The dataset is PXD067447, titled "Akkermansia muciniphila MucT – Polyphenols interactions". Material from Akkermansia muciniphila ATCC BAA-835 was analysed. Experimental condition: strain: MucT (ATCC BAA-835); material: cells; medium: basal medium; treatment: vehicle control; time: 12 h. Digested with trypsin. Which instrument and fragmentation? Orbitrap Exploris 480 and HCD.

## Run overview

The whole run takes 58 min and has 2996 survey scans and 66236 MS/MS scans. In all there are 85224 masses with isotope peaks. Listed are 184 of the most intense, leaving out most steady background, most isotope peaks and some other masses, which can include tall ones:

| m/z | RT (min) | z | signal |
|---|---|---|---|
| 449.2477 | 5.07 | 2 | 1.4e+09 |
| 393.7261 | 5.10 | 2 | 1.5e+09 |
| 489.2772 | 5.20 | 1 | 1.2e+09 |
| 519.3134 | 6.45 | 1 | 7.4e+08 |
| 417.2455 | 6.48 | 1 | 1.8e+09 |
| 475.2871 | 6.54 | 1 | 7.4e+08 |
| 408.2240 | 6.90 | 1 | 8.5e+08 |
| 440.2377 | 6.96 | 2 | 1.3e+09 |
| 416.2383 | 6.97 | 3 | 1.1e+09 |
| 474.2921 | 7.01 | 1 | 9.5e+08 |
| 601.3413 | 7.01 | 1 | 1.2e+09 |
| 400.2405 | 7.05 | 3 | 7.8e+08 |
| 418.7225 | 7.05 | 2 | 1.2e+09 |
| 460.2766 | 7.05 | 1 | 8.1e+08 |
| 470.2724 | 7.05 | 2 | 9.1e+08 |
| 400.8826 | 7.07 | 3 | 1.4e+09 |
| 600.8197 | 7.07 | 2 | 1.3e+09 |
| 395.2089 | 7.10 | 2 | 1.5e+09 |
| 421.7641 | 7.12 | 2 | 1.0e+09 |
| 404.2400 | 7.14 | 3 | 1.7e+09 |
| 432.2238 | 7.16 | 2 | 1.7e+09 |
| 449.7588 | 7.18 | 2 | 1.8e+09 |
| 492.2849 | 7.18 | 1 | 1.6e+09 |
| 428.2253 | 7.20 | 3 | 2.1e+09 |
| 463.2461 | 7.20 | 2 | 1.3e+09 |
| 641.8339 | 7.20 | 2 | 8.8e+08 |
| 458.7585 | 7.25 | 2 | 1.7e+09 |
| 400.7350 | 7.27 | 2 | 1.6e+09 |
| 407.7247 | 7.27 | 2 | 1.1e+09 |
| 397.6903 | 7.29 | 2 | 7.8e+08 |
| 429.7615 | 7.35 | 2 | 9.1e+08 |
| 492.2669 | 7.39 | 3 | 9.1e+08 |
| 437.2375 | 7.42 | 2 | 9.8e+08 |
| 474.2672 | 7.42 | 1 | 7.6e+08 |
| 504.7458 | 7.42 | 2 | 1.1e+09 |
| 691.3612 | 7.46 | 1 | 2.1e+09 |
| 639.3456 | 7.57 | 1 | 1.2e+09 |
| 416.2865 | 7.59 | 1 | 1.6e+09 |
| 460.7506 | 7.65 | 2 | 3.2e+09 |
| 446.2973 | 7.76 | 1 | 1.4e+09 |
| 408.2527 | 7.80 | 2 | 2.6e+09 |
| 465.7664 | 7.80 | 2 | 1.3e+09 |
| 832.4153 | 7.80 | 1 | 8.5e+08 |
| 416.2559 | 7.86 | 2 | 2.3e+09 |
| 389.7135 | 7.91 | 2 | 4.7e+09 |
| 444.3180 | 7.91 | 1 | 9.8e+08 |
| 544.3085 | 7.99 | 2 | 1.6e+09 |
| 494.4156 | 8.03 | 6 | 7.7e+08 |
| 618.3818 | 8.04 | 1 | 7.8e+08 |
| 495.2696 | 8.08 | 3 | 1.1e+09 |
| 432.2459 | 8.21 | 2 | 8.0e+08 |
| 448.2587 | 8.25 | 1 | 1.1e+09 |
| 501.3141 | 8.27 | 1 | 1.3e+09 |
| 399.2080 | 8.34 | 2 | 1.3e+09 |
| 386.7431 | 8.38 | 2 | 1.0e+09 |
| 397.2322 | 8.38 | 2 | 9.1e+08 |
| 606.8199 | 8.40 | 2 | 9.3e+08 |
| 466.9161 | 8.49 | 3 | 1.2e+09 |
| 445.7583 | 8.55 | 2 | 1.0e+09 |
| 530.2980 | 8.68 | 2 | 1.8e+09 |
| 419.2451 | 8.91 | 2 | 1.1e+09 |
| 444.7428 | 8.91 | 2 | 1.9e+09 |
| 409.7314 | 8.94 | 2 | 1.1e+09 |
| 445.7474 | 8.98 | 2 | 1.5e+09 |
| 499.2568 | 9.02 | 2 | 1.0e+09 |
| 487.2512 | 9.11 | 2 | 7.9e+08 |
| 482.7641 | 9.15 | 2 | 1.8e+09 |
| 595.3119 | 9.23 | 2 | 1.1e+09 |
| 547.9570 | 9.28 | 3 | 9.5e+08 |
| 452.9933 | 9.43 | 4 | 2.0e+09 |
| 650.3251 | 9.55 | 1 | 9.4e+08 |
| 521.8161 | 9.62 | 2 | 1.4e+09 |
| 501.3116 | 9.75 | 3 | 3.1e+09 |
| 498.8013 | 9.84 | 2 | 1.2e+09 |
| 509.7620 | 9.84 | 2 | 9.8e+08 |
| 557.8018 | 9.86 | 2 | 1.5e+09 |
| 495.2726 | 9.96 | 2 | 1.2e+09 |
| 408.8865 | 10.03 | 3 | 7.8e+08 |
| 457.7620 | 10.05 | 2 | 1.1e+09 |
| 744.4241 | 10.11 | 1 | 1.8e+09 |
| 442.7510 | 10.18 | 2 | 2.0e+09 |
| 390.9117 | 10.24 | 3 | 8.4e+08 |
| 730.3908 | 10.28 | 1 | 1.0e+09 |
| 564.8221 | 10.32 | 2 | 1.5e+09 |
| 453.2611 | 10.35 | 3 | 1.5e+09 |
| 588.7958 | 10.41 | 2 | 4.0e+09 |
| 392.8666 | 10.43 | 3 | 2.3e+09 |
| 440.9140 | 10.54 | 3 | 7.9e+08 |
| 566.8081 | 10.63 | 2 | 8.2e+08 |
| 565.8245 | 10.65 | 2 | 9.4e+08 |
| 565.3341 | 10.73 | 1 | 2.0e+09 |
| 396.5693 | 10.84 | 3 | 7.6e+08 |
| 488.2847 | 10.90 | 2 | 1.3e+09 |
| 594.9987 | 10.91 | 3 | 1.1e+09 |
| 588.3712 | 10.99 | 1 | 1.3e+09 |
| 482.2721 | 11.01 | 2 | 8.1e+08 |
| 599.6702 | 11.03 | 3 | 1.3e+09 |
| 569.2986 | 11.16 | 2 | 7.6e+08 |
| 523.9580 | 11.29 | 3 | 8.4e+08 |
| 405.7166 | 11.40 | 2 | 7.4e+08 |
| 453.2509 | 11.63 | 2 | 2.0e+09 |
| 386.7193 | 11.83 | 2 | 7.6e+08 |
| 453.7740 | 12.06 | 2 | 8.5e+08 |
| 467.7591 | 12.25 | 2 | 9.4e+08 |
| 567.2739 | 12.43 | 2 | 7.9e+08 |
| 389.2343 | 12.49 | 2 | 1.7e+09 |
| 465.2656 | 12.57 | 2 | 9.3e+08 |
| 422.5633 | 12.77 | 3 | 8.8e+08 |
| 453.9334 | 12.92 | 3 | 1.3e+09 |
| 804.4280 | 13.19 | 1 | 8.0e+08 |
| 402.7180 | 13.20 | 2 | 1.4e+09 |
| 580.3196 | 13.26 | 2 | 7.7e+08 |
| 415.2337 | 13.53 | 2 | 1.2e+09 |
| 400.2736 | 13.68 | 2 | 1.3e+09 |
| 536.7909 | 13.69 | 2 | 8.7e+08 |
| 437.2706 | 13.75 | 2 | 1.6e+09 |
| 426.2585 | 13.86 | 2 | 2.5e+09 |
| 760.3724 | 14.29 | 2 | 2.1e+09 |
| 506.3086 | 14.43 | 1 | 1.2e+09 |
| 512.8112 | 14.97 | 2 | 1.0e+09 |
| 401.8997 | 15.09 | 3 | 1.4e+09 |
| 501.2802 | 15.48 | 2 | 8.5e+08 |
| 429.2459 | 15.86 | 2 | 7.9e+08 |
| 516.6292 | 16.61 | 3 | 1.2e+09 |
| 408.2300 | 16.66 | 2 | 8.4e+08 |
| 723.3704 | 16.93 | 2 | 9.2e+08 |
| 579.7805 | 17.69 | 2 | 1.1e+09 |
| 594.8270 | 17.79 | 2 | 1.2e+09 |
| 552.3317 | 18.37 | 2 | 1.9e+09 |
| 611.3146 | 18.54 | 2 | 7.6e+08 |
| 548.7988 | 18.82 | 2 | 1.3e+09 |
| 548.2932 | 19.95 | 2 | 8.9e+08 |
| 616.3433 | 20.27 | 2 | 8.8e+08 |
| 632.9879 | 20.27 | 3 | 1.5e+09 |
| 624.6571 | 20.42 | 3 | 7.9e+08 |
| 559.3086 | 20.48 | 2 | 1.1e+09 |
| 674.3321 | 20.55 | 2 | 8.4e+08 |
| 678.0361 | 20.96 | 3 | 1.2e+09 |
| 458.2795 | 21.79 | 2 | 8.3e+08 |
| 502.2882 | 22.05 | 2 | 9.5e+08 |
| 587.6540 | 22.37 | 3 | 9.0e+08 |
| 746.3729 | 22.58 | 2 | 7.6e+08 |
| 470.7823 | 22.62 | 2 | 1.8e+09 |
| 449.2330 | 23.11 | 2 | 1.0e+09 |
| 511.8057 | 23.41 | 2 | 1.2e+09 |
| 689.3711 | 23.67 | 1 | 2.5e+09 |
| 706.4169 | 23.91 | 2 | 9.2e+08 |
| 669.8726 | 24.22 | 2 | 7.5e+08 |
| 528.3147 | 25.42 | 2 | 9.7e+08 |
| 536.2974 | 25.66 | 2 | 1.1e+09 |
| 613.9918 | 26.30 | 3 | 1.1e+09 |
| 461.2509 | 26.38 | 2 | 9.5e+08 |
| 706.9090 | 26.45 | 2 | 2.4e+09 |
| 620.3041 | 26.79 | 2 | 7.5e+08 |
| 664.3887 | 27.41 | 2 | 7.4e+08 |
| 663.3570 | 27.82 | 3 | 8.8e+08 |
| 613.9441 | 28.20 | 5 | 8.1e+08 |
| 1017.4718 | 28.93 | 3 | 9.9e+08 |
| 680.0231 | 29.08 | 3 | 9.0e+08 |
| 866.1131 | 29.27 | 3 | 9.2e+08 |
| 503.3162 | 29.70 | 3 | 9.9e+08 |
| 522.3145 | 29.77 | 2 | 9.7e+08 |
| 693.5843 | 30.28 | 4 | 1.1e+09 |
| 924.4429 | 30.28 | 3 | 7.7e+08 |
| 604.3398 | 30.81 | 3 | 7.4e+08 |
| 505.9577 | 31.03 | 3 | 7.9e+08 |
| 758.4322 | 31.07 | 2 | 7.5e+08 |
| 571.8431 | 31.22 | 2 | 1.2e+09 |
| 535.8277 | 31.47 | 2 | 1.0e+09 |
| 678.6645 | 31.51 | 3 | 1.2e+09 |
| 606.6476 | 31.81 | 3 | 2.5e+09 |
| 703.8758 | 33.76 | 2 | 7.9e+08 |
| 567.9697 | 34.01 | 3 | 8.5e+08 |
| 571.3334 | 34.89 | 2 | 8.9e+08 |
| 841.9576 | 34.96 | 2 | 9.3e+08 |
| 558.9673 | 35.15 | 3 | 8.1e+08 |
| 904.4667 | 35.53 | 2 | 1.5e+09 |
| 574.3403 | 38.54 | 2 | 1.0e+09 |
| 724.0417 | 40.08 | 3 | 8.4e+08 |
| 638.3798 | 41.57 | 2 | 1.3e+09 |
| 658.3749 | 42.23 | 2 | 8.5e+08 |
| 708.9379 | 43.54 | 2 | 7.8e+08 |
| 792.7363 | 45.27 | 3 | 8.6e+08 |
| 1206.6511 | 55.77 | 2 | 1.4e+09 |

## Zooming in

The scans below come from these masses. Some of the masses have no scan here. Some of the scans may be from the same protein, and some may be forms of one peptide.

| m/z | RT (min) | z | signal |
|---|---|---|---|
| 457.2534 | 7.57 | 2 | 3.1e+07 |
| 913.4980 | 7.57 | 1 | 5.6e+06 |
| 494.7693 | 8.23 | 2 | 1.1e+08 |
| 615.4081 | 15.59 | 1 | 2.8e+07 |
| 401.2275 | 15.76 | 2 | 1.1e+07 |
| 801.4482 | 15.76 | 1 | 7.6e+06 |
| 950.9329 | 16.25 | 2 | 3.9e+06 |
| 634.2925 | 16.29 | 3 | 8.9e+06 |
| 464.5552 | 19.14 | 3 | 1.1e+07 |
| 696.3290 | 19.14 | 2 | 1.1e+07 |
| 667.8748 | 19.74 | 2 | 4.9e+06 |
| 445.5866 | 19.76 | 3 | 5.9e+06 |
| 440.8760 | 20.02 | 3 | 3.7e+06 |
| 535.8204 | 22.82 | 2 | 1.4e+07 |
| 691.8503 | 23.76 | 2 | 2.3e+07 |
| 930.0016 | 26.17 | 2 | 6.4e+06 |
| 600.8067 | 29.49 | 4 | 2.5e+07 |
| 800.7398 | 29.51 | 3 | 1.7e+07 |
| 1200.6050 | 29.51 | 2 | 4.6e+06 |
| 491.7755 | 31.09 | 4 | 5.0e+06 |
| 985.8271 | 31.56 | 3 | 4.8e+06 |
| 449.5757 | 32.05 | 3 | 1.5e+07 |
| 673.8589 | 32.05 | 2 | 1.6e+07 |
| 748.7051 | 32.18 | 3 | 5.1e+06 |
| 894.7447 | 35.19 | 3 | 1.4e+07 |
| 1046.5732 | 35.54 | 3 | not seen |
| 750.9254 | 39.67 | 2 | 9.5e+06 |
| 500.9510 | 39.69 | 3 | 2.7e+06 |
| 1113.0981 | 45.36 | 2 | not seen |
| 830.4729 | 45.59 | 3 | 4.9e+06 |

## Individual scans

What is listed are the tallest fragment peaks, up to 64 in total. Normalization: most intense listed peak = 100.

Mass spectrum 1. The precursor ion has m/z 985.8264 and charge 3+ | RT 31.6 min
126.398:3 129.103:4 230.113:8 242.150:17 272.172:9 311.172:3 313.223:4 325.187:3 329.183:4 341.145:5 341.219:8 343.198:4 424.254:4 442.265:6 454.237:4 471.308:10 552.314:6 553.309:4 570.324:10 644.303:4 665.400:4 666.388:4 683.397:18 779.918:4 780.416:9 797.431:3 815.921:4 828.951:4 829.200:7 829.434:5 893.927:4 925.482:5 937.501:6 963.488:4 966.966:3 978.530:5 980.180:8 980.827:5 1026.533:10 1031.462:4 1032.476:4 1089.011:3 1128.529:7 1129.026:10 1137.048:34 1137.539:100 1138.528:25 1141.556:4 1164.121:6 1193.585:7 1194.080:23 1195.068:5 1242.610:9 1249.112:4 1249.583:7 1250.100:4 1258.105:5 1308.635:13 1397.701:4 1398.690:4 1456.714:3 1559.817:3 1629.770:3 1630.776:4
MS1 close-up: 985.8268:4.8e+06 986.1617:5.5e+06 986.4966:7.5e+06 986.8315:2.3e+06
Possible identities:
- AGIVTQLPNEFGVC(+71.04)NVTDTGANPDAKPR	0.70
Explained peaks:
272.172 → y2
471.308 → y4
797.431 → y7
925.482 → y9
1026.533 → y10
1141.556 → y11
1242.610 → y12
1629.770 → y15
966.966 → y18 2+
1137.048 → y21 2+
1193.585 → y22 2+
242.150 → b3
341.219 → b4
442.265 → b5
570.324 → b6
454.237 → y9-H2O 2+
1128.529 → y21-NH3 2+
1249.112 → y23-NH3 2+
424.254 → b5-H2O
552.314 → b6-H2O
665.400 → b7-H2O
666.388 → b7-NH3
313.223 → a4
230.113 → internal TGA
311.172 → internal VTQ-H2O
325.187 → internal LPN
329.183 → internal VTQ
341.145 → internal PNE
343.198 → internal TQL
644.303 → internal PNEFGV
1129.026 → y21-NH3 2+ isotope
1630.776 → y15 isotope

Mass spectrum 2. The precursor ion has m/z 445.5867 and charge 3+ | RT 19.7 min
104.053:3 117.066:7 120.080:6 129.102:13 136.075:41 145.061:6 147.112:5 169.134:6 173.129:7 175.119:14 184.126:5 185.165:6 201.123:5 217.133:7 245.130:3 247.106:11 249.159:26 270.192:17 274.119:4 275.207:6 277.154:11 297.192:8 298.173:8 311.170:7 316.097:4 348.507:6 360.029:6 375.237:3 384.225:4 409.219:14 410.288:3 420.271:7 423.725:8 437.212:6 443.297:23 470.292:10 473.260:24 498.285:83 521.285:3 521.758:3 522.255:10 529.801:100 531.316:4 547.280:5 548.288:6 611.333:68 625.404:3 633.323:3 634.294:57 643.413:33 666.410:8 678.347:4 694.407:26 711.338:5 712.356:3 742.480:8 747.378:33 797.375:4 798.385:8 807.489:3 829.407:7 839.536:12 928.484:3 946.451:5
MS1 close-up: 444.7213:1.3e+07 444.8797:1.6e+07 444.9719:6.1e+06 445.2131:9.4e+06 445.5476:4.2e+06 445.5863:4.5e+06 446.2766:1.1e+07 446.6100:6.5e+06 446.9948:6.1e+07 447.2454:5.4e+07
Possible identities:
- IYLVGREETVR	0.99
Explained peaks:
175.119 → y1
375.237 → y3
633.323 → y5
423.725 → y7 2+
473.260 → y8 2+
529.801 → y9 2+
611.333 → y10 2+
277.154 → b2
829.407 → y7-NH3
928.484 → y8-NH3
521.285 → y9-NH3 2+
249.159 → a2
136.075 → Imm-Y
Another precursor seems to contribute: RLPMPVLSPAKK (3+), giving y1 147.112, b2 270.192, y2 275.207, y4 443.297, b4 498.285, y6 643.413, b6 694.407, y7 742.480, b7 807.489, y8 839.536

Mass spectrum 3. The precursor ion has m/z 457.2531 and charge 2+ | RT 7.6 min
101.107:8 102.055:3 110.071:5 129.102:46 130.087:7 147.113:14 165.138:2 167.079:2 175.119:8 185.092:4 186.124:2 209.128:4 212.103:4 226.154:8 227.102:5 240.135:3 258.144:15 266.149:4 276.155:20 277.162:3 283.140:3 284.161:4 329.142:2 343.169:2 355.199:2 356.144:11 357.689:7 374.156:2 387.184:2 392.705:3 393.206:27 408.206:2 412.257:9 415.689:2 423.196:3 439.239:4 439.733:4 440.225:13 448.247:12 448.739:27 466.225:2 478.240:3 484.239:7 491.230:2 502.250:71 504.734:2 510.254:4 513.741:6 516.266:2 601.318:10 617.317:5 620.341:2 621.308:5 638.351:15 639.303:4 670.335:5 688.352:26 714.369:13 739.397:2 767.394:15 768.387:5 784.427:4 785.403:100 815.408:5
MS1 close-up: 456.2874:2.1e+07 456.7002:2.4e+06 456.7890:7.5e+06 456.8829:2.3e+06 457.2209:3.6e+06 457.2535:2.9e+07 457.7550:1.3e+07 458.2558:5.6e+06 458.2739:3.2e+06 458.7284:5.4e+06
Possible identities:
- KPSVPEEK	0.99
Explained peaks:
147.113 → y1
276.155 → y2
502.250 → y4
601.318 → y5
688.352 → y6
785.403 → y7
393.206 → y7 2+
226.154 → b2
412.257 → b4
638.351 → b6
767.394 → b7
129.102 → y1-H2O
130.087 → y1-NH3
258.144 → y2-H2O
387.184 → y3-H2O
484.239 → y4-H2O
670.335 → y6-H2O
209.128 → b2-NH3
620.341 → b6-H2O
101.107 → a1
739.397 → a7
448.247 → precursor-H2O 2+
448.739 → precursor-NH3 2+
185.092 → internal PS
227.102 → internal PE
266.149 → internal PSV-H2O
284.161 → internal PSV
356.144 → internal PEE
510.254 → internal PSVPE
639.303 → internal PSVPEE
102.055 → Imm-E

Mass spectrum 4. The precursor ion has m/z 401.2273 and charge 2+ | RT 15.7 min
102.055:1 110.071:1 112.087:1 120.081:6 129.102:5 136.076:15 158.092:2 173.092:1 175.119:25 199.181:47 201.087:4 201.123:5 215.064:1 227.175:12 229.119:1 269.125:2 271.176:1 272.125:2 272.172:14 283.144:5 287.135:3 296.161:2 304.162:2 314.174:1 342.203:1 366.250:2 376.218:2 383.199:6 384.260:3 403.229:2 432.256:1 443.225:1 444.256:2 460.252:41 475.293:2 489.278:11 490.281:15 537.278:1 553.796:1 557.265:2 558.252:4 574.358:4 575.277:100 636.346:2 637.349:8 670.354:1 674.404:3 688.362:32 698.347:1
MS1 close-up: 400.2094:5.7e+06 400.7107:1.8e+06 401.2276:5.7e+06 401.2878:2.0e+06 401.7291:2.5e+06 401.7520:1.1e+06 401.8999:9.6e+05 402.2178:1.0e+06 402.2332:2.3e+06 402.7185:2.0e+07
Possible identities:
- LLDGVER	0.95
Explained peaks:
175.119 → y1
304.162 → y2
403.229 → y3
460.252 → y4
575.277 → y5
688.362 → y6
227.175 → b2
342.203 → b3
158.092 → y1-NH3
287.135 → y2-NH3
443.225 → y4-NH3
557.265 → y5-H2O
558.252 → y5-NH3
670.354 → y6-H2O
199.181 → a2
201.123 → internal LD-CO
229.119 → internal LD
272.125 → internal DGV
102.055 → Imm-E
112.087 → Imm-R-NH3

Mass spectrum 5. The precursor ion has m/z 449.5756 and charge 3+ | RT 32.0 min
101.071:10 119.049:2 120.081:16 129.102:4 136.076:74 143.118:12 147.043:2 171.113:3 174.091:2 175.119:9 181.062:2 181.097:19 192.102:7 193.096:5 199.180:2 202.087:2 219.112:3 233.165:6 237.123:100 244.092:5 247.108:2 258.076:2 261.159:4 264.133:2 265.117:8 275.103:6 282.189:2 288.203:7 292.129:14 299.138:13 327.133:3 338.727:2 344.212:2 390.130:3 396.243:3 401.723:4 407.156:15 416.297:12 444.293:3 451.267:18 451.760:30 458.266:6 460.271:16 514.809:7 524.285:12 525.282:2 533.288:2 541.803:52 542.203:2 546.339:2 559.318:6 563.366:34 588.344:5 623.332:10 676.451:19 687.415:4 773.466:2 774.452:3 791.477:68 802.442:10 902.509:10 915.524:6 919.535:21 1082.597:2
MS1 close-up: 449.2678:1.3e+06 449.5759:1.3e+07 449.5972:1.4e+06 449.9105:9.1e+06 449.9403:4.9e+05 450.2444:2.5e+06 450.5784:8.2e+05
Possible identities:
- TYYQDIFKLR	0.99
Explained peaks:
175.119 → y1
288.203 → y2
416.297 → y3
563.366 → y4
282.189 → y4 2+
676.451 → y5
338.727 → y5 2+
791.477 → y6
396.243 → y6 2+
919.535 → y7
460.271 → y7 2+
1082.597 → y8
541.803 → y8 2+
623.332 → y9 2+
265.117 → b2
546.339 → y4-NH3
773.466 → y6-H2O
774.452 → y6-NH3
902.509 → y7-NH3
451.267 → y7-H2O 2+
451.760 → y7-NH3 2+
533.288 → y8-NH3 2+
247.108 → b2-H2O
237.123 → a2
233.165 → internal IF-CO
244.092 → internal QD
261.159 → internal IF
264.133 → internal YQ-CO
292.129 → internal YQ
299.138 → internal YY-CO
327.133 → internal YY
407.156 → internal YQD
101.071 → Imm-Q
120.081 → Imm-F
136.076 → Imm-Y
Another precursor seems to contribute: GLFLIDKDGIVR (3+), giving b2 171.113, y4 444.293, y5 559.318, y6 687.415, y7 802.442, y8 915.524

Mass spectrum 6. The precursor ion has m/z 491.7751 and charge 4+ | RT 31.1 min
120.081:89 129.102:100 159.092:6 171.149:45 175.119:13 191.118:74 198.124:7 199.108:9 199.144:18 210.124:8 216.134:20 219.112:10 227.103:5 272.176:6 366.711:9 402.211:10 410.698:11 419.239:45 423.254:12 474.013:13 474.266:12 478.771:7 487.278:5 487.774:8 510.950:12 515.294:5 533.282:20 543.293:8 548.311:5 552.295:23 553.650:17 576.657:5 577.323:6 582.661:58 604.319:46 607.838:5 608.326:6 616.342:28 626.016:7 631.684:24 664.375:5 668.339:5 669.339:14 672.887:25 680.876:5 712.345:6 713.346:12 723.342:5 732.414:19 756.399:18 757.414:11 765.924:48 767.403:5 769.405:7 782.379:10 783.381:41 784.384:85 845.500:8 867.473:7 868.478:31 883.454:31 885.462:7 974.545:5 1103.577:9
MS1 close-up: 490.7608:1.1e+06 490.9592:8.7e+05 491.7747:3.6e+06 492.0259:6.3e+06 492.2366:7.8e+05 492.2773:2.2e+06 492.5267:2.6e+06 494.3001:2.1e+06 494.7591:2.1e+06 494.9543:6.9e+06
Possible identities:
- AFSKWLKEELKANPFR	0.99
Explained peaks:
175.119 → y1
419.239 → y3
210.124 → y3 2+
533.282 → y4
604.319 → y5
732.414 → y6
366.711 → y6 2+
845.500 → y7
423.254 → y7 2+
974.545 → y8
487.774 → y8 2+
1103.577 → y9
552.295 → y9 2+
616.342 → y10 2+
672.887 → y11 2+
765.924 → y12 2+
510.950 → y12 3+
553.650 → y13 3+
582.661 → y14 3+
631.684 → y15 3+
474.013 → y15 4+
219.112 → b2
402.211 → y3-NH3
478.771 → y8-H2O 2+
543.293 → y9-H2O 2+
664.375 → y11-NH3 2+
757.414 → y12-NH3 2+
607.838 → b10-H2O 2+
608.326 → b10-NH3 2+
191.118 → a2
198.124 → internal SK-H2O
216.134 → internal SK
515.294 → internal SKWL
120.081 → Imm-F
159.092 → Imm-W
474.266 → y15 4+ isotope

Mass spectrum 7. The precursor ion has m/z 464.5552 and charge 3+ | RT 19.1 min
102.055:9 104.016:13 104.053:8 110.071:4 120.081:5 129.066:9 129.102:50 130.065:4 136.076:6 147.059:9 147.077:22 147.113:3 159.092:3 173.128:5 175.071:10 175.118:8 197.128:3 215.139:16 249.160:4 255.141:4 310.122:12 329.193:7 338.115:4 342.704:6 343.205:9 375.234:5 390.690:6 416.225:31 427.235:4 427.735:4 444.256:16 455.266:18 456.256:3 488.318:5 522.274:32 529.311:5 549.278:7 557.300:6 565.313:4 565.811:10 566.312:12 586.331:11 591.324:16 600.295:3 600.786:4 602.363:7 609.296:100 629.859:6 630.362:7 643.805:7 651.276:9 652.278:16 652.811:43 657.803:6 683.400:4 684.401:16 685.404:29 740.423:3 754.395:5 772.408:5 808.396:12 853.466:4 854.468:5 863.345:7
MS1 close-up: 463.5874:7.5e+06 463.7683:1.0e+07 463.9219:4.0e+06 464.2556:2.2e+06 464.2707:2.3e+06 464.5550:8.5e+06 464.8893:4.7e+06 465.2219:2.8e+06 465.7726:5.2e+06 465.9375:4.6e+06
Possible identities:
- SSC(+71.04)DRWGLSGPR	0.90
Explained peaks:
175.118 → y1
329.193 → y3
416.225 → y4
529.311 → y5
586.331 → y6
772.408 → y7
522.274 → y9 2+
609.296 → y10 2+
652.811 → y11 2+
175.071 → b2
863.345 → b7
754.395 → y7-H2O
600.295 → y10-H2O 2+
600.786 → y10-NH3 2+
643.805 → y11-H2O 2+
147.077 → a2
159.092 → Imm-W

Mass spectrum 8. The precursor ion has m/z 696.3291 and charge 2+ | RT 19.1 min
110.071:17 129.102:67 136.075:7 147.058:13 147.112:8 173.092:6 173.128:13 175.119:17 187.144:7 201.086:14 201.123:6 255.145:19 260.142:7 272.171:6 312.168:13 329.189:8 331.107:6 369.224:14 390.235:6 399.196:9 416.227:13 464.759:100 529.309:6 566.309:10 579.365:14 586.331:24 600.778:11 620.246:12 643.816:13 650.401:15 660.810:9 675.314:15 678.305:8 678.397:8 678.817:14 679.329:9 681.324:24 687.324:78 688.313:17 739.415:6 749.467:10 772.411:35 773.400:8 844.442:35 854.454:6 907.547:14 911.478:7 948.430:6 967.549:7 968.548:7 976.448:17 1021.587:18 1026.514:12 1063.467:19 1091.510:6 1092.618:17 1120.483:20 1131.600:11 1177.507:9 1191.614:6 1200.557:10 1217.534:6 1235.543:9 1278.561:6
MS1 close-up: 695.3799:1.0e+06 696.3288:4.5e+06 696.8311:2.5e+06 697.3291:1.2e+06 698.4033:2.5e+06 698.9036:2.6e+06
The same neutral mass as scan 7, at another charge and at about the same time. Shared peaks include that scan's y1, y3, y4, y5, y6 and y7.
Possible identities:
- SSC(+71.04)DRWGLSGPR	0.75
Explained peaks:
175.119 → y1
272.171 → y2
329.189 → y3
416.227 → y4
529.309 → y5
586.331 → y6
772.411 → y7
464.759 → y8 2+
620.246 → b5
1063.467 → b9
1120.483 → b10
1217.534 → b11
255.145 → y2-NH3
312.168 → y3-NH3
399.196 → y4-NH3
911.478 → y8-NH3
1026.514 → y9-NH3
1200.557 → y10-NH3
600.778 → y10-NH3 2+
331.107 → b3-H2O
687.324 → precursor-H2O 2+
173.128 → internal LS-CO
201.123 → internal LS

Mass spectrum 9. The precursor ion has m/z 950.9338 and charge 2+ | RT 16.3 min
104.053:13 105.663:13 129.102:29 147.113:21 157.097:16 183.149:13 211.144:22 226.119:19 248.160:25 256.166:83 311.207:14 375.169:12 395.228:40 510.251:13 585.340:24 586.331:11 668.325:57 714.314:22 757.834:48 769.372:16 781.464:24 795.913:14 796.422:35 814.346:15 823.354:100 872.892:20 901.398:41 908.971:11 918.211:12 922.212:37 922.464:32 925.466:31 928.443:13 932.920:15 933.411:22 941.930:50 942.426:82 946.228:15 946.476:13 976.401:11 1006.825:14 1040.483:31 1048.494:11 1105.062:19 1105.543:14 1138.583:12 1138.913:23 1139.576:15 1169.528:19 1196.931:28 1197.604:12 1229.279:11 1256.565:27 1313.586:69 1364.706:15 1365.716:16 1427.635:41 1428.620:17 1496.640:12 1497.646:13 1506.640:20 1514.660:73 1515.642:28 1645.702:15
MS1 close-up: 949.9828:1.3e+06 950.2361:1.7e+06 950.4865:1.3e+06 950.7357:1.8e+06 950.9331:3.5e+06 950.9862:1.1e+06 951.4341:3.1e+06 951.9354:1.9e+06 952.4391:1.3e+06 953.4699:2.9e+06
Possible identities:
- VGVMSNGSEDEKGTDFTK	0.99
Explained peaks:
147.113 → y1
248.160 → y2
395.228 → y3
510.251 → y4
668.325 → y6
796.422 → y7
925.466 → y8
1040.483 → y9
1169.528 → y10
1256.565 → y11
1313.586 → y12
1427.635 → y13
714.314 → y13 2+
1514.660 → y14
757.834 → y14 2+
1645.702 → y15
823.354 → y15 2+
872.892 → y16 2+
901.398 → y17 2+
157.097 → b2
256.166 → b3
976.401 → b10
1506.640 → b15
1496.640 → y14-H2O
1497.646 → y14-NH3
814.346 → y15-H2O 2+
129.102 → a2
941.930 → precursor-H2O 2+
942.426 → precursor-NH3 2+
375.169 → internal GVMS
104.053 → Imm-M

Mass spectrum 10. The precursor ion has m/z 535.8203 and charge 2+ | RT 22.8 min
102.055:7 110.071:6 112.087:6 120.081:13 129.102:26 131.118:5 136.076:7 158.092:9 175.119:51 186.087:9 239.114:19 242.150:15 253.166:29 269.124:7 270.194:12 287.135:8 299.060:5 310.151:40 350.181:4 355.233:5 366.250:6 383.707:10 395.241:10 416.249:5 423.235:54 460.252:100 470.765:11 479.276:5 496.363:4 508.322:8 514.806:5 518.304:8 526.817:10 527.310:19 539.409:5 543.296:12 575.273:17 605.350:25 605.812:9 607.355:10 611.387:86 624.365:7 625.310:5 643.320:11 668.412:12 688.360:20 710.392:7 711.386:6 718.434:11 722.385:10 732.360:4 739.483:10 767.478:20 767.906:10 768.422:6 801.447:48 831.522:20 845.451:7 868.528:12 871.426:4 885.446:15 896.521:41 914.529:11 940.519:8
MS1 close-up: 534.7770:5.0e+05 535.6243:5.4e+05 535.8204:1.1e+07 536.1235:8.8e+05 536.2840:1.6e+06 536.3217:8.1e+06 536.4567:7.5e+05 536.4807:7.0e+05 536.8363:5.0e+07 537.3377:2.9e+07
Compared with scan 4, this peptide measures about 269.19 Da heavier. Shared peaks include scan 4's y1, y4, y5 and y6. Moved by the same mass: scan 4's b2 to 496.363 (b4 here), b3 to 611.387 (b5 here).
Possible identities:
- LRLLDGVER	0.99
Explained peaks:
175.119 → y1
460.252 → y4
575.273 → y5
688.360 → y6
801.447 → y7
479.276 → y8 2+
270.194 → b2
496.363 → b4
611.387 → b5
668.412 → b6
767.478 → b7
896.521 → b8
158.092 → y1-NH3
287.135 → y2-NH3
940.519 → y8-NH3
470.765 → y8-NH3 2+
253.166 → b2-NH3
366.250 → b3-NH3
739.483 → a7
868.528 → a8
526.817 → precursor-H2O 2+
527.310 → precursor-NH3 2+
102.055 → Imm-E
112.087 → Imm-R-NH3

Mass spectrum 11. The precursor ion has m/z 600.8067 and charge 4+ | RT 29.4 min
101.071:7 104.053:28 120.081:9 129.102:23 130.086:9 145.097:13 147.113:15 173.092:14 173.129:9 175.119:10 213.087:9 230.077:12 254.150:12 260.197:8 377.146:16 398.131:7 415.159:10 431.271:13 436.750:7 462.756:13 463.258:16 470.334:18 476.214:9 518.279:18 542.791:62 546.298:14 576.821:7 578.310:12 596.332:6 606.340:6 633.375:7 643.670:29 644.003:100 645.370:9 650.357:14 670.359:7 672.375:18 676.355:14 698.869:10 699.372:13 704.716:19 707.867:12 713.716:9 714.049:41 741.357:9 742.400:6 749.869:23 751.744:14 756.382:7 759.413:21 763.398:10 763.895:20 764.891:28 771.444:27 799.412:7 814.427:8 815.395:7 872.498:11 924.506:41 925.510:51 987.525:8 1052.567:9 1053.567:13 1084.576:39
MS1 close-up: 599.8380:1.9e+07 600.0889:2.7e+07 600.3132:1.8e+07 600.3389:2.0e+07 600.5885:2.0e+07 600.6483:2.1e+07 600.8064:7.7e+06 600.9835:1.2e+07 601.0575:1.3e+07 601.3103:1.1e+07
Possible identities:
- MKIALDVMGGDNAPDINVDGAKR	0.99
Explained peaks:
175.119 → y1
431.271 → y4
546.298 → y5
645.370 → y6
759.413 → y7
872.498 → y8
436.750 → y8 2+
987.525 → y9
1084.576 → y10
542.791 → y10 2+
578.310 → y11 2+
749.869 → y15 2+
815.395 → y16 2+
672.375 → b6
771.444 → b7
741.357 → y15-NH3 2+
230.077 → internal GGD
104.053 → Imm-M

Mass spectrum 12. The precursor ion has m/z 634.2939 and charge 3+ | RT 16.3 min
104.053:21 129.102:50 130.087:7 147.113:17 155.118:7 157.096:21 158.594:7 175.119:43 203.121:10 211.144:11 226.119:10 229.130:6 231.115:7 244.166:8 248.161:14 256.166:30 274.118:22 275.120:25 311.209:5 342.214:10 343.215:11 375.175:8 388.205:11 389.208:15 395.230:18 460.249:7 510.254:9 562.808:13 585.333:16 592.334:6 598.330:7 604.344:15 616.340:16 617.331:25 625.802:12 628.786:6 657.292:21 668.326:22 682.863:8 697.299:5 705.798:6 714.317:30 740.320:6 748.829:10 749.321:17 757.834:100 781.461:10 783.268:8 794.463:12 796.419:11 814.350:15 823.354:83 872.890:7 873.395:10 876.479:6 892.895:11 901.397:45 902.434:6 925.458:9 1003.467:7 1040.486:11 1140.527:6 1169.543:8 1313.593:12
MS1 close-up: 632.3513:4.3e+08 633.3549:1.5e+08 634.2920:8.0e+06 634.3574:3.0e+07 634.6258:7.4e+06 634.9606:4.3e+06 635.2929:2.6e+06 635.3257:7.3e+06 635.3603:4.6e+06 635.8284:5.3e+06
Same neutral mass as scan 9, at another charge and at about the same time. Shared peaks include that scan's y9, y10, y12, y13 2+, y14 2+, y15 2+, y16 2+ and y17 2+.
Possible identities:
- VGVMSNGSEDEKGTDFTK	0.99
Explained peaks:
147.113 → y1
248.161 → y2
395.230 → y3
510.254 → y4
668.326 → y6
796.419 → y7
925.458 → y8
1040.486 → y9
1169.543 → y10
628.786 → y11 2+
1313.593 → y12
657.292 → y12 2+
714.317 → y13 2+
757.834 → y14 2+
823.354 → y15 2+
872.890 → y16 2+
901.397 → y17 2+
157.096 → b2
256.166 → b3
130.087 → y1-NH3
705.798 → y13-NH3 2+
748.829 → y14-H2O 2+
749.321 → y14-NH3 2+
814.350 → y15-H2O 2+
892.895 → y17-NH3 2+
129.102 → a2
203.121 → internal VM-CO
231.115 → internal VM
104.053 → Imm-M
873.395 → y16 2+ isotope

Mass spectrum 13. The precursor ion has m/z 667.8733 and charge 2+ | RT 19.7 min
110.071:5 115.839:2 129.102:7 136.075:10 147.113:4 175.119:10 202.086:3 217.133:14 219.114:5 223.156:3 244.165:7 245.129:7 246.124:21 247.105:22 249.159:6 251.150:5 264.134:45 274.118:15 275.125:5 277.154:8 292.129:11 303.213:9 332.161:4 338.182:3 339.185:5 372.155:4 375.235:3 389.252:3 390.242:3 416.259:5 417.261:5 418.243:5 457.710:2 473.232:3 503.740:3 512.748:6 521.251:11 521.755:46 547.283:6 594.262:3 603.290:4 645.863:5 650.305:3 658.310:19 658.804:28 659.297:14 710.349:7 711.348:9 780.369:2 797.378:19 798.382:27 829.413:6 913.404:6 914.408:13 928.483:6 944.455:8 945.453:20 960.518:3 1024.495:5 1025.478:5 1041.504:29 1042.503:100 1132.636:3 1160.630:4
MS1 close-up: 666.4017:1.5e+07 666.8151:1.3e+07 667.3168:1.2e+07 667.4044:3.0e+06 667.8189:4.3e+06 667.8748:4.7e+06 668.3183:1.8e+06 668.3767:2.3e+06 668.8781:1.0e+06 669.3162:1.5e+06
The same neutral mass as scan 2, at another charge and at about the same time. Recurring here: that scan's b2, y1 and y3.
Possible identities:
- IYLVGREETVR	0.90
Explained peaks:
175.119 → y1
375.235 → y3
277.154 → b2
390.242 → b3
960.518 → b8
1160.630 → b10
829.413 → y7-NH3
928.483 → y8-NH3
249.159 → a2
1132.636 → a10
136.075 → Imm-Y
Another precursor seems to contribute: QYPFSYEDRK (2+), giving y1 147.113, b2 292.129, y2 303.213, y3 418.243, y4 547.283, y5 710.349, y6 797.378, y8 1041.504

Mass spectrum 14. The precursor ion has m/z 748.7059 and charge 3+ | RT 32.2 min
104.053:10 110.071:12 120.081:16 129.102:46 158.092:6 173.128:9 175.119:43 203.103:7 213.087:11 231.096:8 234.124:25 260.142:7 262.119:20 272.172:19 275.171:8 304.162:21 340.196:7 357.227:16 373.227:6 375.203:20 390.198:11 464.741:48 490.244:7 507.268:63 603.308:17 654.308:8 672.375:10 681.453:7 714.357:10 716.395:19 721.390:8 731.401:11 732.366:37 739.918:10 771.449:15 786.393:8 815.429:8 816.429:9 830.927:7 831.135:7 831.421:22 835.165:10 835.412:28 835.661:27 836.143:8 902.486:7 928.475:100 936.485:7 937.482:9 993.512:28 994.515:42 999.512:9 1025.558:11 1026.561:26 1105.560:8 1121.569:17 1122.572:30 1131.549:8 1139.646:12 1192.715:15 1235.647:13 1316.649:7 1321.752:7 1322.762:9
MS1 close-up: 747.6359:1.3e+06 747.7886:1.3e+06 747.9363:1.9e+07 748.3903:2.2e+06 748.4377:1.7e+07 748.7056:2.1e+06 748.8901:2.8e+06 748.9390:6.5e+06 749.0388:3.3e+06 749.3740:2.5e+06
Relative to scan 11, this peptide measures about 156.10 Da lighter. Recurring here: scan 11's b6 and b7. Moved by the same mass: scan 11's y4 to 275.171 (y3 here), y5 to 390.198 (y4 here), y7 to 603.308 (y6 here), y8 to 716.395 (y7 here), y9 to 831.421 (y8 here).
Possible identities:
- MKIALDVMGGDNAPDINVDGAK	0.99
Explained peaks:
275.171 → y3
390.198 → y4
603.308 → y6
716.395 → y7
831.421 → y8
928.475 → y9
464.741 → y9 2+
999.512 → y10
260.142 → b2
373.227 → b3
672.375 → b6
771.449 → b7
902.486 → b8
1131.549 → b11
129.102 → y1-H2O
654.308 → internal PDINVD
104.053 → Imm-M

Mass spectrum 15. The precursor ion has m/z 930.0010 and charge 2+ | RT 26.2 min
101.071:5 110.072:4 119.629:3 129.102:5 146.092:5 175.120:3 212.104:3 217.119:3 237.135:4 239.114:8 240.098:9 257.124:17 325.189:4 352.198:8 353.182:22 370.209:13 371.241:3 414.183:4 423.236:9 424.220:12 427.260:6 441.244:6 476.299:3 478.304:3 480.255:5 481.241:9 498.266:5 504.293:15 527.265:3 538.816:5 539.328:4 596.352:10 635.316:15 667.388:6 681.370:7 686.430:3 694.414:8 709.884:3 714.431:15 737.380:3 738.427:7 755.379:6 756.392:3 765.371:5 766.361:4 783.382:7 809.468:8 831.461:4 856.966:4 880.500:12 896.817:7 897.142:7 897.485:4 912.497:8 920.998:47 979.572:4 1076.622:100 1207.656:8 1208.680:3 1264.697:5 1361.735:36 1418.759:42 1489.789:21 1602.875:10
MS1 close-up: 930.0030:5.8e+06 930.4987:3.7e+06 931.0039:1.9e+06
Possible identities:
- QQLAGPGMPVAAAAGPAPVR	0.99
Explained peaks:
175.120 → y1
371.241 → y3
539.328 → y5
596.352 → y6
667.388 → y7
738.427 → y8
809.468 → y9
880.500 → y10
979.572 → y11
1076.622 → y12
538.816 → y12 2+
1207.656 → y13
1264.697 → y14
1361.735 → y15
681.370 → y15 2+
1418.759 → y16
709.884 → y16 2+
1489.789 → y17
1602.875 → y18
257.124 → b2
370.209 → b3
441.244 → b4
498.266 → b5
783.382 → b8
239.114 → b2-H2O
240.098 → b2-NH3
352.198 → b3-H2O
353.182 → b3-NH3
423.236 → b4-H2O
424.220 → b4-NH3
480.255 → b5-H2O
481.241 → b5-NH3
635.316 → b7-NH3
765.371 → b8-H2O
766.361 → b8-NH3
101.071 → a1
920.998 → precursor-H2O 2+
212.104 → internal GPG

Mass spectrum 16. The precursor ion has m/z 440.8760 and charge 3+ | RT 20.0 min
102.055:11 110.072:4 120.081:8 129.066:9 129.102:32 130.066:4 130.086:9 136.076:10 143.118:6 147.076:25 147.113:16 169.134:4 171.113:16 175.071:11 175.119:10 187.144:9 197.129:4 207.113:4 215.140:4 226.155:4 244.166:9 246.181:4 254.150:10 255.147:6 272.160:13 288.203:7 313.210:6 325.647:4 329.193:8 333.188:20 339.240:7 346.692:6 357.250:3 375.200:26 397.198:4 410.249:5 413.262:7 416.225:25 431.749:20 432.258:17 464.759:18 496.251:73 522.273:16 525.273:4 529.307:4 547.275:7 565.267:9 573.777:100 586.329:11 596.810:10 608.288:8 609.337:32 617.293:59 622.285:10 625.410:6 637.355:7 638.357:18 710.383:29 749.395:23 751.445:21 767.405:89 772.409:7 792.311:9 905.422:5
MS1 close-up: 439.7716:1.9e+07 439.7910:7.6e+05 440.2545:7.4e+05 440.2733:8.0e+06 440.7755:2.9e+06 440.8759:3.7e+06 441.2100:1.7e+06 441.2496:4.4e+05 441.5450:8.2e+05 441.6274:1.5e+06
Relative to scan 7, this peptide measures about 71.04 Da lighter. Shared peaks include scan 7's b2, y1, y3, y4, y5, y6, y7 and y9 2+. Moved by the same mass, divided by the ion's charge: scan 7's b7 to 792.311, y10 2+ to 573.777, y11 2+ to 617.293.
Possible identities:
- SSCDRWGLSGPR	0.99
Explained peaks:
175.119 → y1
329.193 → y3
416.225 → y4
529.307 → y5
586.329 → y6
772.409 → y7
464.759 → y8 2+
522.273 → y9 2+
573.777 → y10 2+
617.293 → y11 2+
175.071 → b2
792.311 → b7
255.147 → y2-NH3
565.267 → y10-NH3 2+
608.288 → y11-H2O 2+
147.076 → a2

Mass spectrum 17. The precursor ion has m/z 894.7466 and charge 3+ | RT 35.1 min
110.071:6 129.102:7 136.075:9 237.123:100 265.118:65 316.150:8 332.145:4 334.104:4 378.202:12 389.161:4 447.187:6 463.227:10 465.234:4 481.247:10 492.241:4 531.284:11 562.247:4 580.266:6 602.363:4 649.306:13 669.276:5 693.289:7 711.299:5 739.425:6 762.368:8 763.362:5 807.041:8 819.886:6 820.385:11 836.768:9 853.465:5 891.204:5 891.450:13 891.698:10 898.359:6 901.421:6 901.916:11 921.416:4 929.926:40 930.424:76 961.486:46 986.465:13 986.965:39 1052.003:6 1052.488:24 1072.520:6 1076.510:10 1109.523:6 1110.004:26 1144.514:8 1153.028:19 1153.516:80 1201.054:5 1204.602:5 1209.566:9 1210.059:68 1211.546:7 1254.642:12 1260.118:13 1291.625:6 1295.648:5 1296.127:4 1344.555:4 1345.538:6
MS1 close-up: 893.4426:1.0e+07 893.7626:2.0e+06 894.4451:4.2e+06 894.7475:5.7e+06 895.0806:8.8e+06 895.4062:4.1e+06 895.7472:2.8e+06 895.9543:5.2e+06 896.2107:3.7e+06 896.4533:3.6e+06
Possible identities:
- TYLSDMIGYDMTSKDPSKWGSSGR	0.99
Explained peaks:
463.227 → y5
649.306 → y6
961.486 → y9
481.247 → y9 2+
1076.510 → y10
1204.602 → y11
1291.625 → y12
762.368 → y14 2+
819.886 → y15 2+
901.421 → y16 2+
929.926 → y17 2+
986.465 → y18 2+
1052.003 → y19 2+
1153.028 → y21 2+
1209.566 → y22 2+
265.118 → b2
378.202 → b3
465.234 → b4
580.266 → b5
711.299 → b6
316.150 → y6-H2O 2+
921.416 → y17-NH3 2+
1144.514 → y21-NH3 2+
1201.054 → y22-NH3 2+
562.247 → b5-H2O
693.289 → b6-H2O
237.123 → a2
334.104 → internal SDM
136.075 → Imm-Y
820.385 → y15 2+ isotope
901.916 → y16 2+ isotope
930.424 → y17 2+ isotope

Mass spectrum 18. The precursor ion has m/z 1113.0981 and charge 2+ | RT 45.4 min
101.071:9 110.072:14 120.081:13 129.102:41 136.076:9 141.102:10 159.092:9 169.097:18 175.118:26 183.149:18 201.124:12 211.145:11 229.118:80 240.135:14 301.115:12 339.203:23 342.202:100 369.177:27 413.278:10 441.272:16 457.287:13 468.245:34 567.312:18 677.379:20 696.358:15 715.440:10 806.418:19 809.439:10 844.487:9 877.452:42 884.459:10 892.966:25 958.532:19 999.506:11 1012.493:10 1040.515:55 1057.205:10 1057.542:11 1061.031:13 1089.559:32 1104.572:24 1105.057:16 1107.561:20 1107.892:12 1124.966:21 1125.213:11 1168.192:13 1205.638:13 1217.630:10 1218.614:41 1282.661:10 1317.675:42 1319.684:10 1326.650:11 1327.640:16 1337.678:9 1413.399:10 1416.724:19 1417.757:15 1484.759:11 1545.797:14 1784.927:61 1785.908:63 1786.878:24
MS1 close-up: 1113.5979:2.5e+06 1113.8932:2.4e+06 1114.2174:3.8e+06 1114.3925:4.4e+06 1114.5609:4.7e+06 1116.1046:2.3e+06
Possible identities:
- VEIVPAAEVVEMNESGLLAVR	0.99
Explained peaks:
175.118 → y1
715.440 → y7
844.487 → y8
958.532 → y9
1089.559 → y10
1218.614 → y11
1317.675 → y12
1545.797 → y14
1784.927 → y17
892.966 → y17 2+
229.118 → b2
342.202 → b3
441.272 → b4
809.439 → b8
884.459 → y17-NH3 2+
201.124 → a2
413.278 → a4
1104.572 → precursor-NH3 2+
141.102 → internal PA-CO
169.097 → internal PA
240.135 → internal PAA
339.203 → internal VPAA
369.177 → internal PAAE
468.245 → internal PAAEV
567.312 → internal PAAEVV

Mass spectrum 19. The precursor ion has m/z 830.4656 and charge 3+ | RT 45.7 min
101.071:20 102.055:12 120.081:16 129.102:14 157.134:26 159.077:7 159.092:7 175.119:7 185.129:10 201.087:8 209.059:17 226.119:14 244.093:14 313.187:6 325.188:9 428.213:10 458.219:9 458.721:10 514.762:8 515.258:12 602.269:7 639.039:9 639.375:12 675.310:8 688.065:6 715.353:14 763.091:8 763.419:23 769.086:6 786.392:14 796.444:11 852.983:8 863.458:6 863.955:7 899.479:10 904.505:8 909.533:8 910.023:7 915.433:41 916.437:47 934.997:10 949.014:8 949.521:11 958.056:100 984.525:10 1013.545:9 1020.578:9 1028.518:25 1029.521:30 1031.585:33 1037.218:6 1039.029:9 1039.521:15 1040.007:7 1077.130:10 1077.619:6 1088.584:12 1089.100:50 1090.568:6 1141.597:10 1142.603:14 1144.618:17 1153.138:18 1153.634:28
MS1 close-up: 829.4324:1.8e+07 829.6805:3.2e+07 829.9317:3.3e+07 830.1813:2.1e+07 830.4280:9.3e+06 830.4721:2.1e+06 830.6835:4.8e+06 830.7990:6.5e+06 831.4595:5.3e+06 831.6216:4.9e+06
Possible identities:
- ALQDFPLIEKIYLVGREETVR	0.90
Explained peaks:
175.119 → y1
796.444 → y13 2+
852.983 → y14 2+
909.533 → y15 2+
958.056 → y16 2+
1031.585 → y17 2+
1089.100 → y18 2+
1153.138 → y19 2+
769.086 → y19 3+
185.129 → b2
313.187 → b3
428.213 → b4
1144.618 → y19-NH3 2+
157.134 → a2
101.071 → Imm-Q
102.055 → Imm-E
120.081 → Imm-F
1153.634 → y19 2+ isotope

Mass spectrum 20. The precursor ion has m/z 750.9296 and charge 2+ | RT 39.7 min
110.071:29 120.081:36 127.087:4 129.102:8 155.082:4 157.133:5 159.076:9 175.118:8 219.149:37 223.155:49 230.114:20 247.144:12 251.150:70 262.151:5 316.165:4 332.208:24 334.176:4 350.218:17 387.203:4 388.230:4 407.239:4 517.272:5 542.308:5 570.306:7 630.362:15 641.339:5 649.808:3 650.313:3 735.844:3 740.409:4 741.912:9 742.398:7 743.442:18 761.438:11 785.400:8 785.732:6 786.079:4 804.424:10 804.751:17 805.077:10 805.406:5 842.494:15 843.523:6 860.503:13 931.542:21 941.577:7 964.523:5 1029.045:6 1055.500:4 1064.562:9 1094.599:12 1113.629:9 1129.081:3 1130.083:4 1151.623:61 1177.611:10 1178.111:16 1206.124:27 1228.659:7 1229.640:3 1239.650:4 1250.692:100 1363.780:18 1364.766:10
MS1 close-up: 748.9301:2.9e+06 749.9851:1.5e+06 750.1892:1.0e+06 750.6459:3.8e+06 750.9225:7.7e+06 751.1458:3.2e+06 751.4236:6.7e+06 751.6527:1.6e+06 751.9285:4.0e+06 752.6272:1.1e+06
Possible identities:
- HLVGYAVMASILAR	0.90
Explained peaks:
175.118 → y1
761.438 → y7
860.503 → y8
931.542 → y9
1094.599 → y10
1151.623 → y11
1250.692 → y12
1363.780 → y13
251.150 → b2
350.218 → b3
407.239 → b4
570.306 → b5
641.339 → b6
740.409 → b7
842.494 → y8-H2O
332.208 → b3-H2O
223.155 → a2
542.308 → a5
741.912 → precursor-H2O 2+
742.398 → precursor-NH3 2+
159.076 → internal AS
334.176 → internal YAV
110.071 → Imm-H

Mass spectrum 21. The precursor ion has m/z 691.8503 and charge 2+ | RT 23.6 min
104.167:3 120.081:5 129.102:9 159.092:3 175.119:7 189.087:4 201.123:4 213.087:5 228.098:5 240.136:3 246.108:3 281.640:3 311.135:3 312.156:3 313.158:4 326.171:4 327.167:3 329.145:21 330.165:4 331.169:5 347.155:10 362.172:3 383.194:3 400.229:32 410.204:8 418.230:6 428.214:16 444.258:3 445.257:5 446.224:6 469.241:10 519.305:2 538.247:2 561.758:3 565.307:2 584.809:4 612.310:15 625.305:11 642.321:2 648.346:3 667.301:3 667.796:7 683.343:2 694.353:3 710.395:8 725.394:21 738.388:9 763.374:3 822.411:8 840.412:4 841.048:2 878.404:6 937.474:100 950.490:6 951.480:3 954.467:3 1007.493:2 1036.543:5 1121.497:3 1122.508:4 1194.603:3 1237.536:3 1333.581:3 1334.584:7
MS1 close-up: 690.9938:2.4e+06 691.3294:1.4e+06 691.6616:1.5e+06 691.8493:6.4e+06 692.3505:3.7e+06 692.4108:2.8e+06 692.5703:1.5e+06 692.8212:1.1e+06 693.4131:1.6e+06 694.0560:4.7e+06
Possible identities:
- TSGTVPDLPDPAGR	0.99
Explained peaks:
175.119 → y1
400.229 → y4
612.310 → y6
725.394 → y7
937.474 → y9
469.241 → y9 2+
1036.543 → y10
1194.603 → y12
189.087 → b2
246.108 → b3
347.155 → b4
446.224 → b5
822.411 → y8-H2O
228.098 → b3-H2O
329.145 → b4-H2O
428.214 → b5-H2O
418.230 → a5
201.123 → internal TV
213.087 → internal PD
312.156 → internal VPD
326.171 → internal PDL
538.247 → internal PDLPD

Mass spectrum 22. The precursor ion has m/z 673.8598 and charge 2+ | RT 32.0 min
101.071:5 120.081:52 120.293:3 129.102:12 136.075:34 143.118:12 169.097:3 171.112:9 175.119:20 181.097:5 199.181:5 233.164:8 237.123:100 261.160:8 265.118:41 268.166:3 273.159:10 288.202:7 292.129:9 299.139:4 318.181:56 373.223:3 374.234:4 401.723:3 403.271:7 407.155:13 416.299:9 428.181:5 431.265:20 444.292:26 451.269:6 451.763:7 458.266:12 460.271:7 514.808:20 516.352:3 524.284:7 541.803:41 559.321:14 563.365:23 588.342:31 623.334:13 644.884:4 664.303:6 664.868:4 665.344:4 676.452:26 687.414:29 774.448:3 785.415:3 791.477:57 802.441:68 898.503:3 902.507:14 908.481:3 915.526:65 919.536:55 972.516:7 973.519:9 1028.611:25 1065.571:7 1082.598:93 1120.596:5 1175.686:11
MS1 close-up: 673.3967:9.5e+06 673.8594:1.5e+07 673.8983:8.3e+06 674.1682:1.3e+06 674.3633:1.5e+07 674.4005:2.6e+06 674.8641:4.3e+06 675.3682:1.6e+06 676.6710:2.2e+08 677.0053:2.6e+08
The same neutral mass as scan 5, at another charge and at about the same time. Recurring here: that scan's y4, y5, y6, y7, y7 2+, y8, y8 2+ and y9 2+.
Possible identities:
- TYYQDIFKLR	0.99
Explained peaks:
175.119 → y1
288.202 → y2
416.299 → y3
563.365 → y4
676.452 → y5
791.477 → y6
919.536 → y7
460.271 → y7 2+
1082.598 → y8
541.803 → y8 2+
623.334 → y9 2+
265.118 → b2
428.181 → b3
774.448 → y6-NH3
902.507 → y7-NH3
451.269 → y7-H2O 2+
451.763 → y7-NH3 2+
1065.571 → y8-NH3
237.123 → a2
665.344 → precursor-NH3 2+
233.164 → internal IF-CO
261.160 → internal IF
292.129 → internal YQ
407.155 → internal YQD
101.071 → Imm-Q
120.081 → Imm-F
136.075 → Imm-Y
Another precursor seems to contribute: GLFLIDKDGIVR (2+), giving b2 171.112, b3 318.181, b4 431.265, y4 444.292, y5 559.321, y6 687.414, y7 802.441, y8 915.526, y9 1028.611

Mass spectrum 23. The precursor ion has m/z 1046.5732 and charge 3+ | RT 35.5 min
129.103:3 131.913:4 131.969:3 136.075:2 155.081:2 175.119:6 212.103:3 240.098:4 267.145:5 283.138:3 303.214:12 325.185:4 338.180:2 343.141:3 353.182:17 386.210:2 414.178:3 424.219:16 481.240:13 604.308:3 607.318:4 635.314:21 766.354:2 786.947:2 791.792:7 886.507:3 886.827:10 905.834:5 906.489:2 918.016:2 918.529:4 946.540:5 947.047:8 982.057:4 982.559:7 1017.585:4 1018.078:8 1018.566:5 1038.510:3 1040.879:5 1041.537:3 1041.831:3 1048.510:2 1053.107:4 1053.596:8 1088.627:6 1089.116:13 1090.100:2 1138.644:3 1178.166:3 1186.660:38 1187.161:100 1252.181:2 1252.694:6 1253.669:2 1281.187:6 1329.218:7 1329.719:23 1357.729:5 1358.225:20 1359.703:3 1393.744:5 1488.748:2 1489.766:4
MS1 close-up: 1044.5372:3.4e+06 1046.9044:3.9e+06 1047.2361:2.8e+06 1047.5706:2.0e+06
Possible identities:
- (-17.03)-QQLAGPGMPVAAAAGPAPVRENSILLIGGDKR	0.90
Explained peaks:
175.119 → y1
303.214 → y2
946.540 → y18 2+
982.057 → y19 2+
1017.585 → y20 2+
1329.218 → y27 2+
1357.729 → y28 2+
240.098 → b2
353.182 → b3
424.219 → b4
481.240 → b5
635.314 → b7
766.354 → b8
1178.166 → y24-NH3 2+
212.103 → a2
325.185 → a3
607.318 → a7
283.138 → internal AGPG
343.141 → internal GPGM
947.047 → y18 2+ isotope
982.559 → y19 2+ isotope
1018.078 → y20 2+ isotope

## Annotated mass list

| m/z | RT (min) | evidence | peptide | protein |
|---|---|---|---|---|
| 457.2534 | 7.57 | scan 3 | KPSVPEEK | Major facilitator superfamily MFS_1 (B2UKX3) |
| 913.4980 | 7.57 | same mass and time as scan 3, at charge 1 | KPSVPEEK | Major facilitator superfamily MFS_1 (B2UKX3) |
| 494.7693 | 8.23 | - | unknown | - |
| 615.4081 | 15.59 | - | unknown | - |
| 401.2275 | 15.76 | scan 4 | LLDGVER | plsX |
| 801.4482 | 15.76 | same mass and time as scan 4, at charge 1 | LLDGVER | plsX |
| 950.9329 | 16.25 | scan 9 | VGVMSNGSEDEKGTDFTK | plsX |
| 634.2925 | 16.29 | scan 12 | VGVMSNGSEDEKGTDFTK | plsX |
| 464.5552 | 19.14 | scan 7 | SSC(+71.04)DRWGLSGPR | plsX |
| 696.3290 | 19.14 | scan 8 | SSC(+71.04)DRWGLSGPR (uncertain) | plsX, if the peptide is right |
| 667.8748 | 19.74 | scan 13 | IYLVGREETVR | plsX |
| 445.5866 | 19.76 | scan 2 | IYLVGREETVR | plsX |
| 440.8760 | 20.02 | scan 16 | SSCDRWGLSGPR | plsX |
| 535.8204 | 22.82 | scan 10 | LRLLDGVER | plsX |
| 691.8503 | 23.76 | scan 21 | TSGTVPDLPDPAGR | Major facilitator superfamily MFS_1 (B2UKX3) |
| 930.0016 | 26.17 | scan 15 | QQLAGPGMPVAAAAGPAPVR | Major facilitator superfamily MFS_1 (B2UKX3) |
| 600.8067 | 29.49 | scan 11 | MKIALDVMGGDNAPDINVDGAKR | plsX |
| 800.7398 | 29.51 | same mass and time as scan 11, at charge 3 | MKIALDVMGGDNAPDINVDGAKR | plsX |
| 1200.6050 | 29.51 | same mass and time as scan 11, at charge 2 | MKIALDVMGGDNAPDINVDGAKR | plsX |
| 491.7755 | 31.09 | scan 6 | AFSKWLKEELKANPFR | plsX |
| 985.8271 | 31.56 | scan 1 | AGIVTQLPNEFGVC(+71.04)NVTDTGANPDAKPR (uncertain) | plsX, if the peptide is right |
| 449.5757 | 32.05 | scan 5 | TYYQDIFKLR | Major facilitator superfamily MFS_1 (B2UKX3) |
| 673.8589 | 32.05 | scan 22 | TYYQDIFKLR | Major facilitator superfamily MFS_1 (B2UKX3) |
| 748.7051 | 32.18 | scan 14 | MKIALDVMGGDNAPDINVDGAK | plsX |
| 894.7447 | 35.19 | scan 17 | TYLSDMIGYDMTSKDPSKWGSSGR | Major facilitator superfamily MFS_1 (B2UKX3) |
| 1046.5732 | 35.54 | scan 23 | (-17.03)-QQLAGPGMPVAAAAGPAPVRENSILLIGGDKR | Major facilitator superfamily MFS_1 (B2UKX3) |
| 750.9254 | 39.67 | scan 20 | HLVGYAVMASILAR | plsX |
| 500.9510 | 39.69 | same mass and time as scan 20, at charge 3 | HLVGYAVMASILAR | plsX |
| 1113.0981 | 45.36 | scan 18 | VEIVPAAEVVEMNESGLLAVR | plsX |
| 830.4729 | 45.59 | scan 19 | ALQDFPLIEKIYLVGREETVR | plsX |

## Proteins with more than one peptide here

- Scans 2, 4, 6, 7, 9, 10, 11, 12, 13, 14, 16, 18, 19 and 20: 11 peptides of Phosphate acyltransferase (plsX, B2UMF9). These scans cover residues 1-77, 116-124, 153-166, 176-193 and 249-264 of its 349 residues. Scans 1 and 8 may belong here too.
- Scans 3, 5, 15, 17, 21, 22 and 23: 6 peptides of Major facilitator superfamily MFS_1 (Amuc_1424, B2UKX3). These scans cover residues 39-52, 94-103, 249-304 and 614-621 of its 850 residues.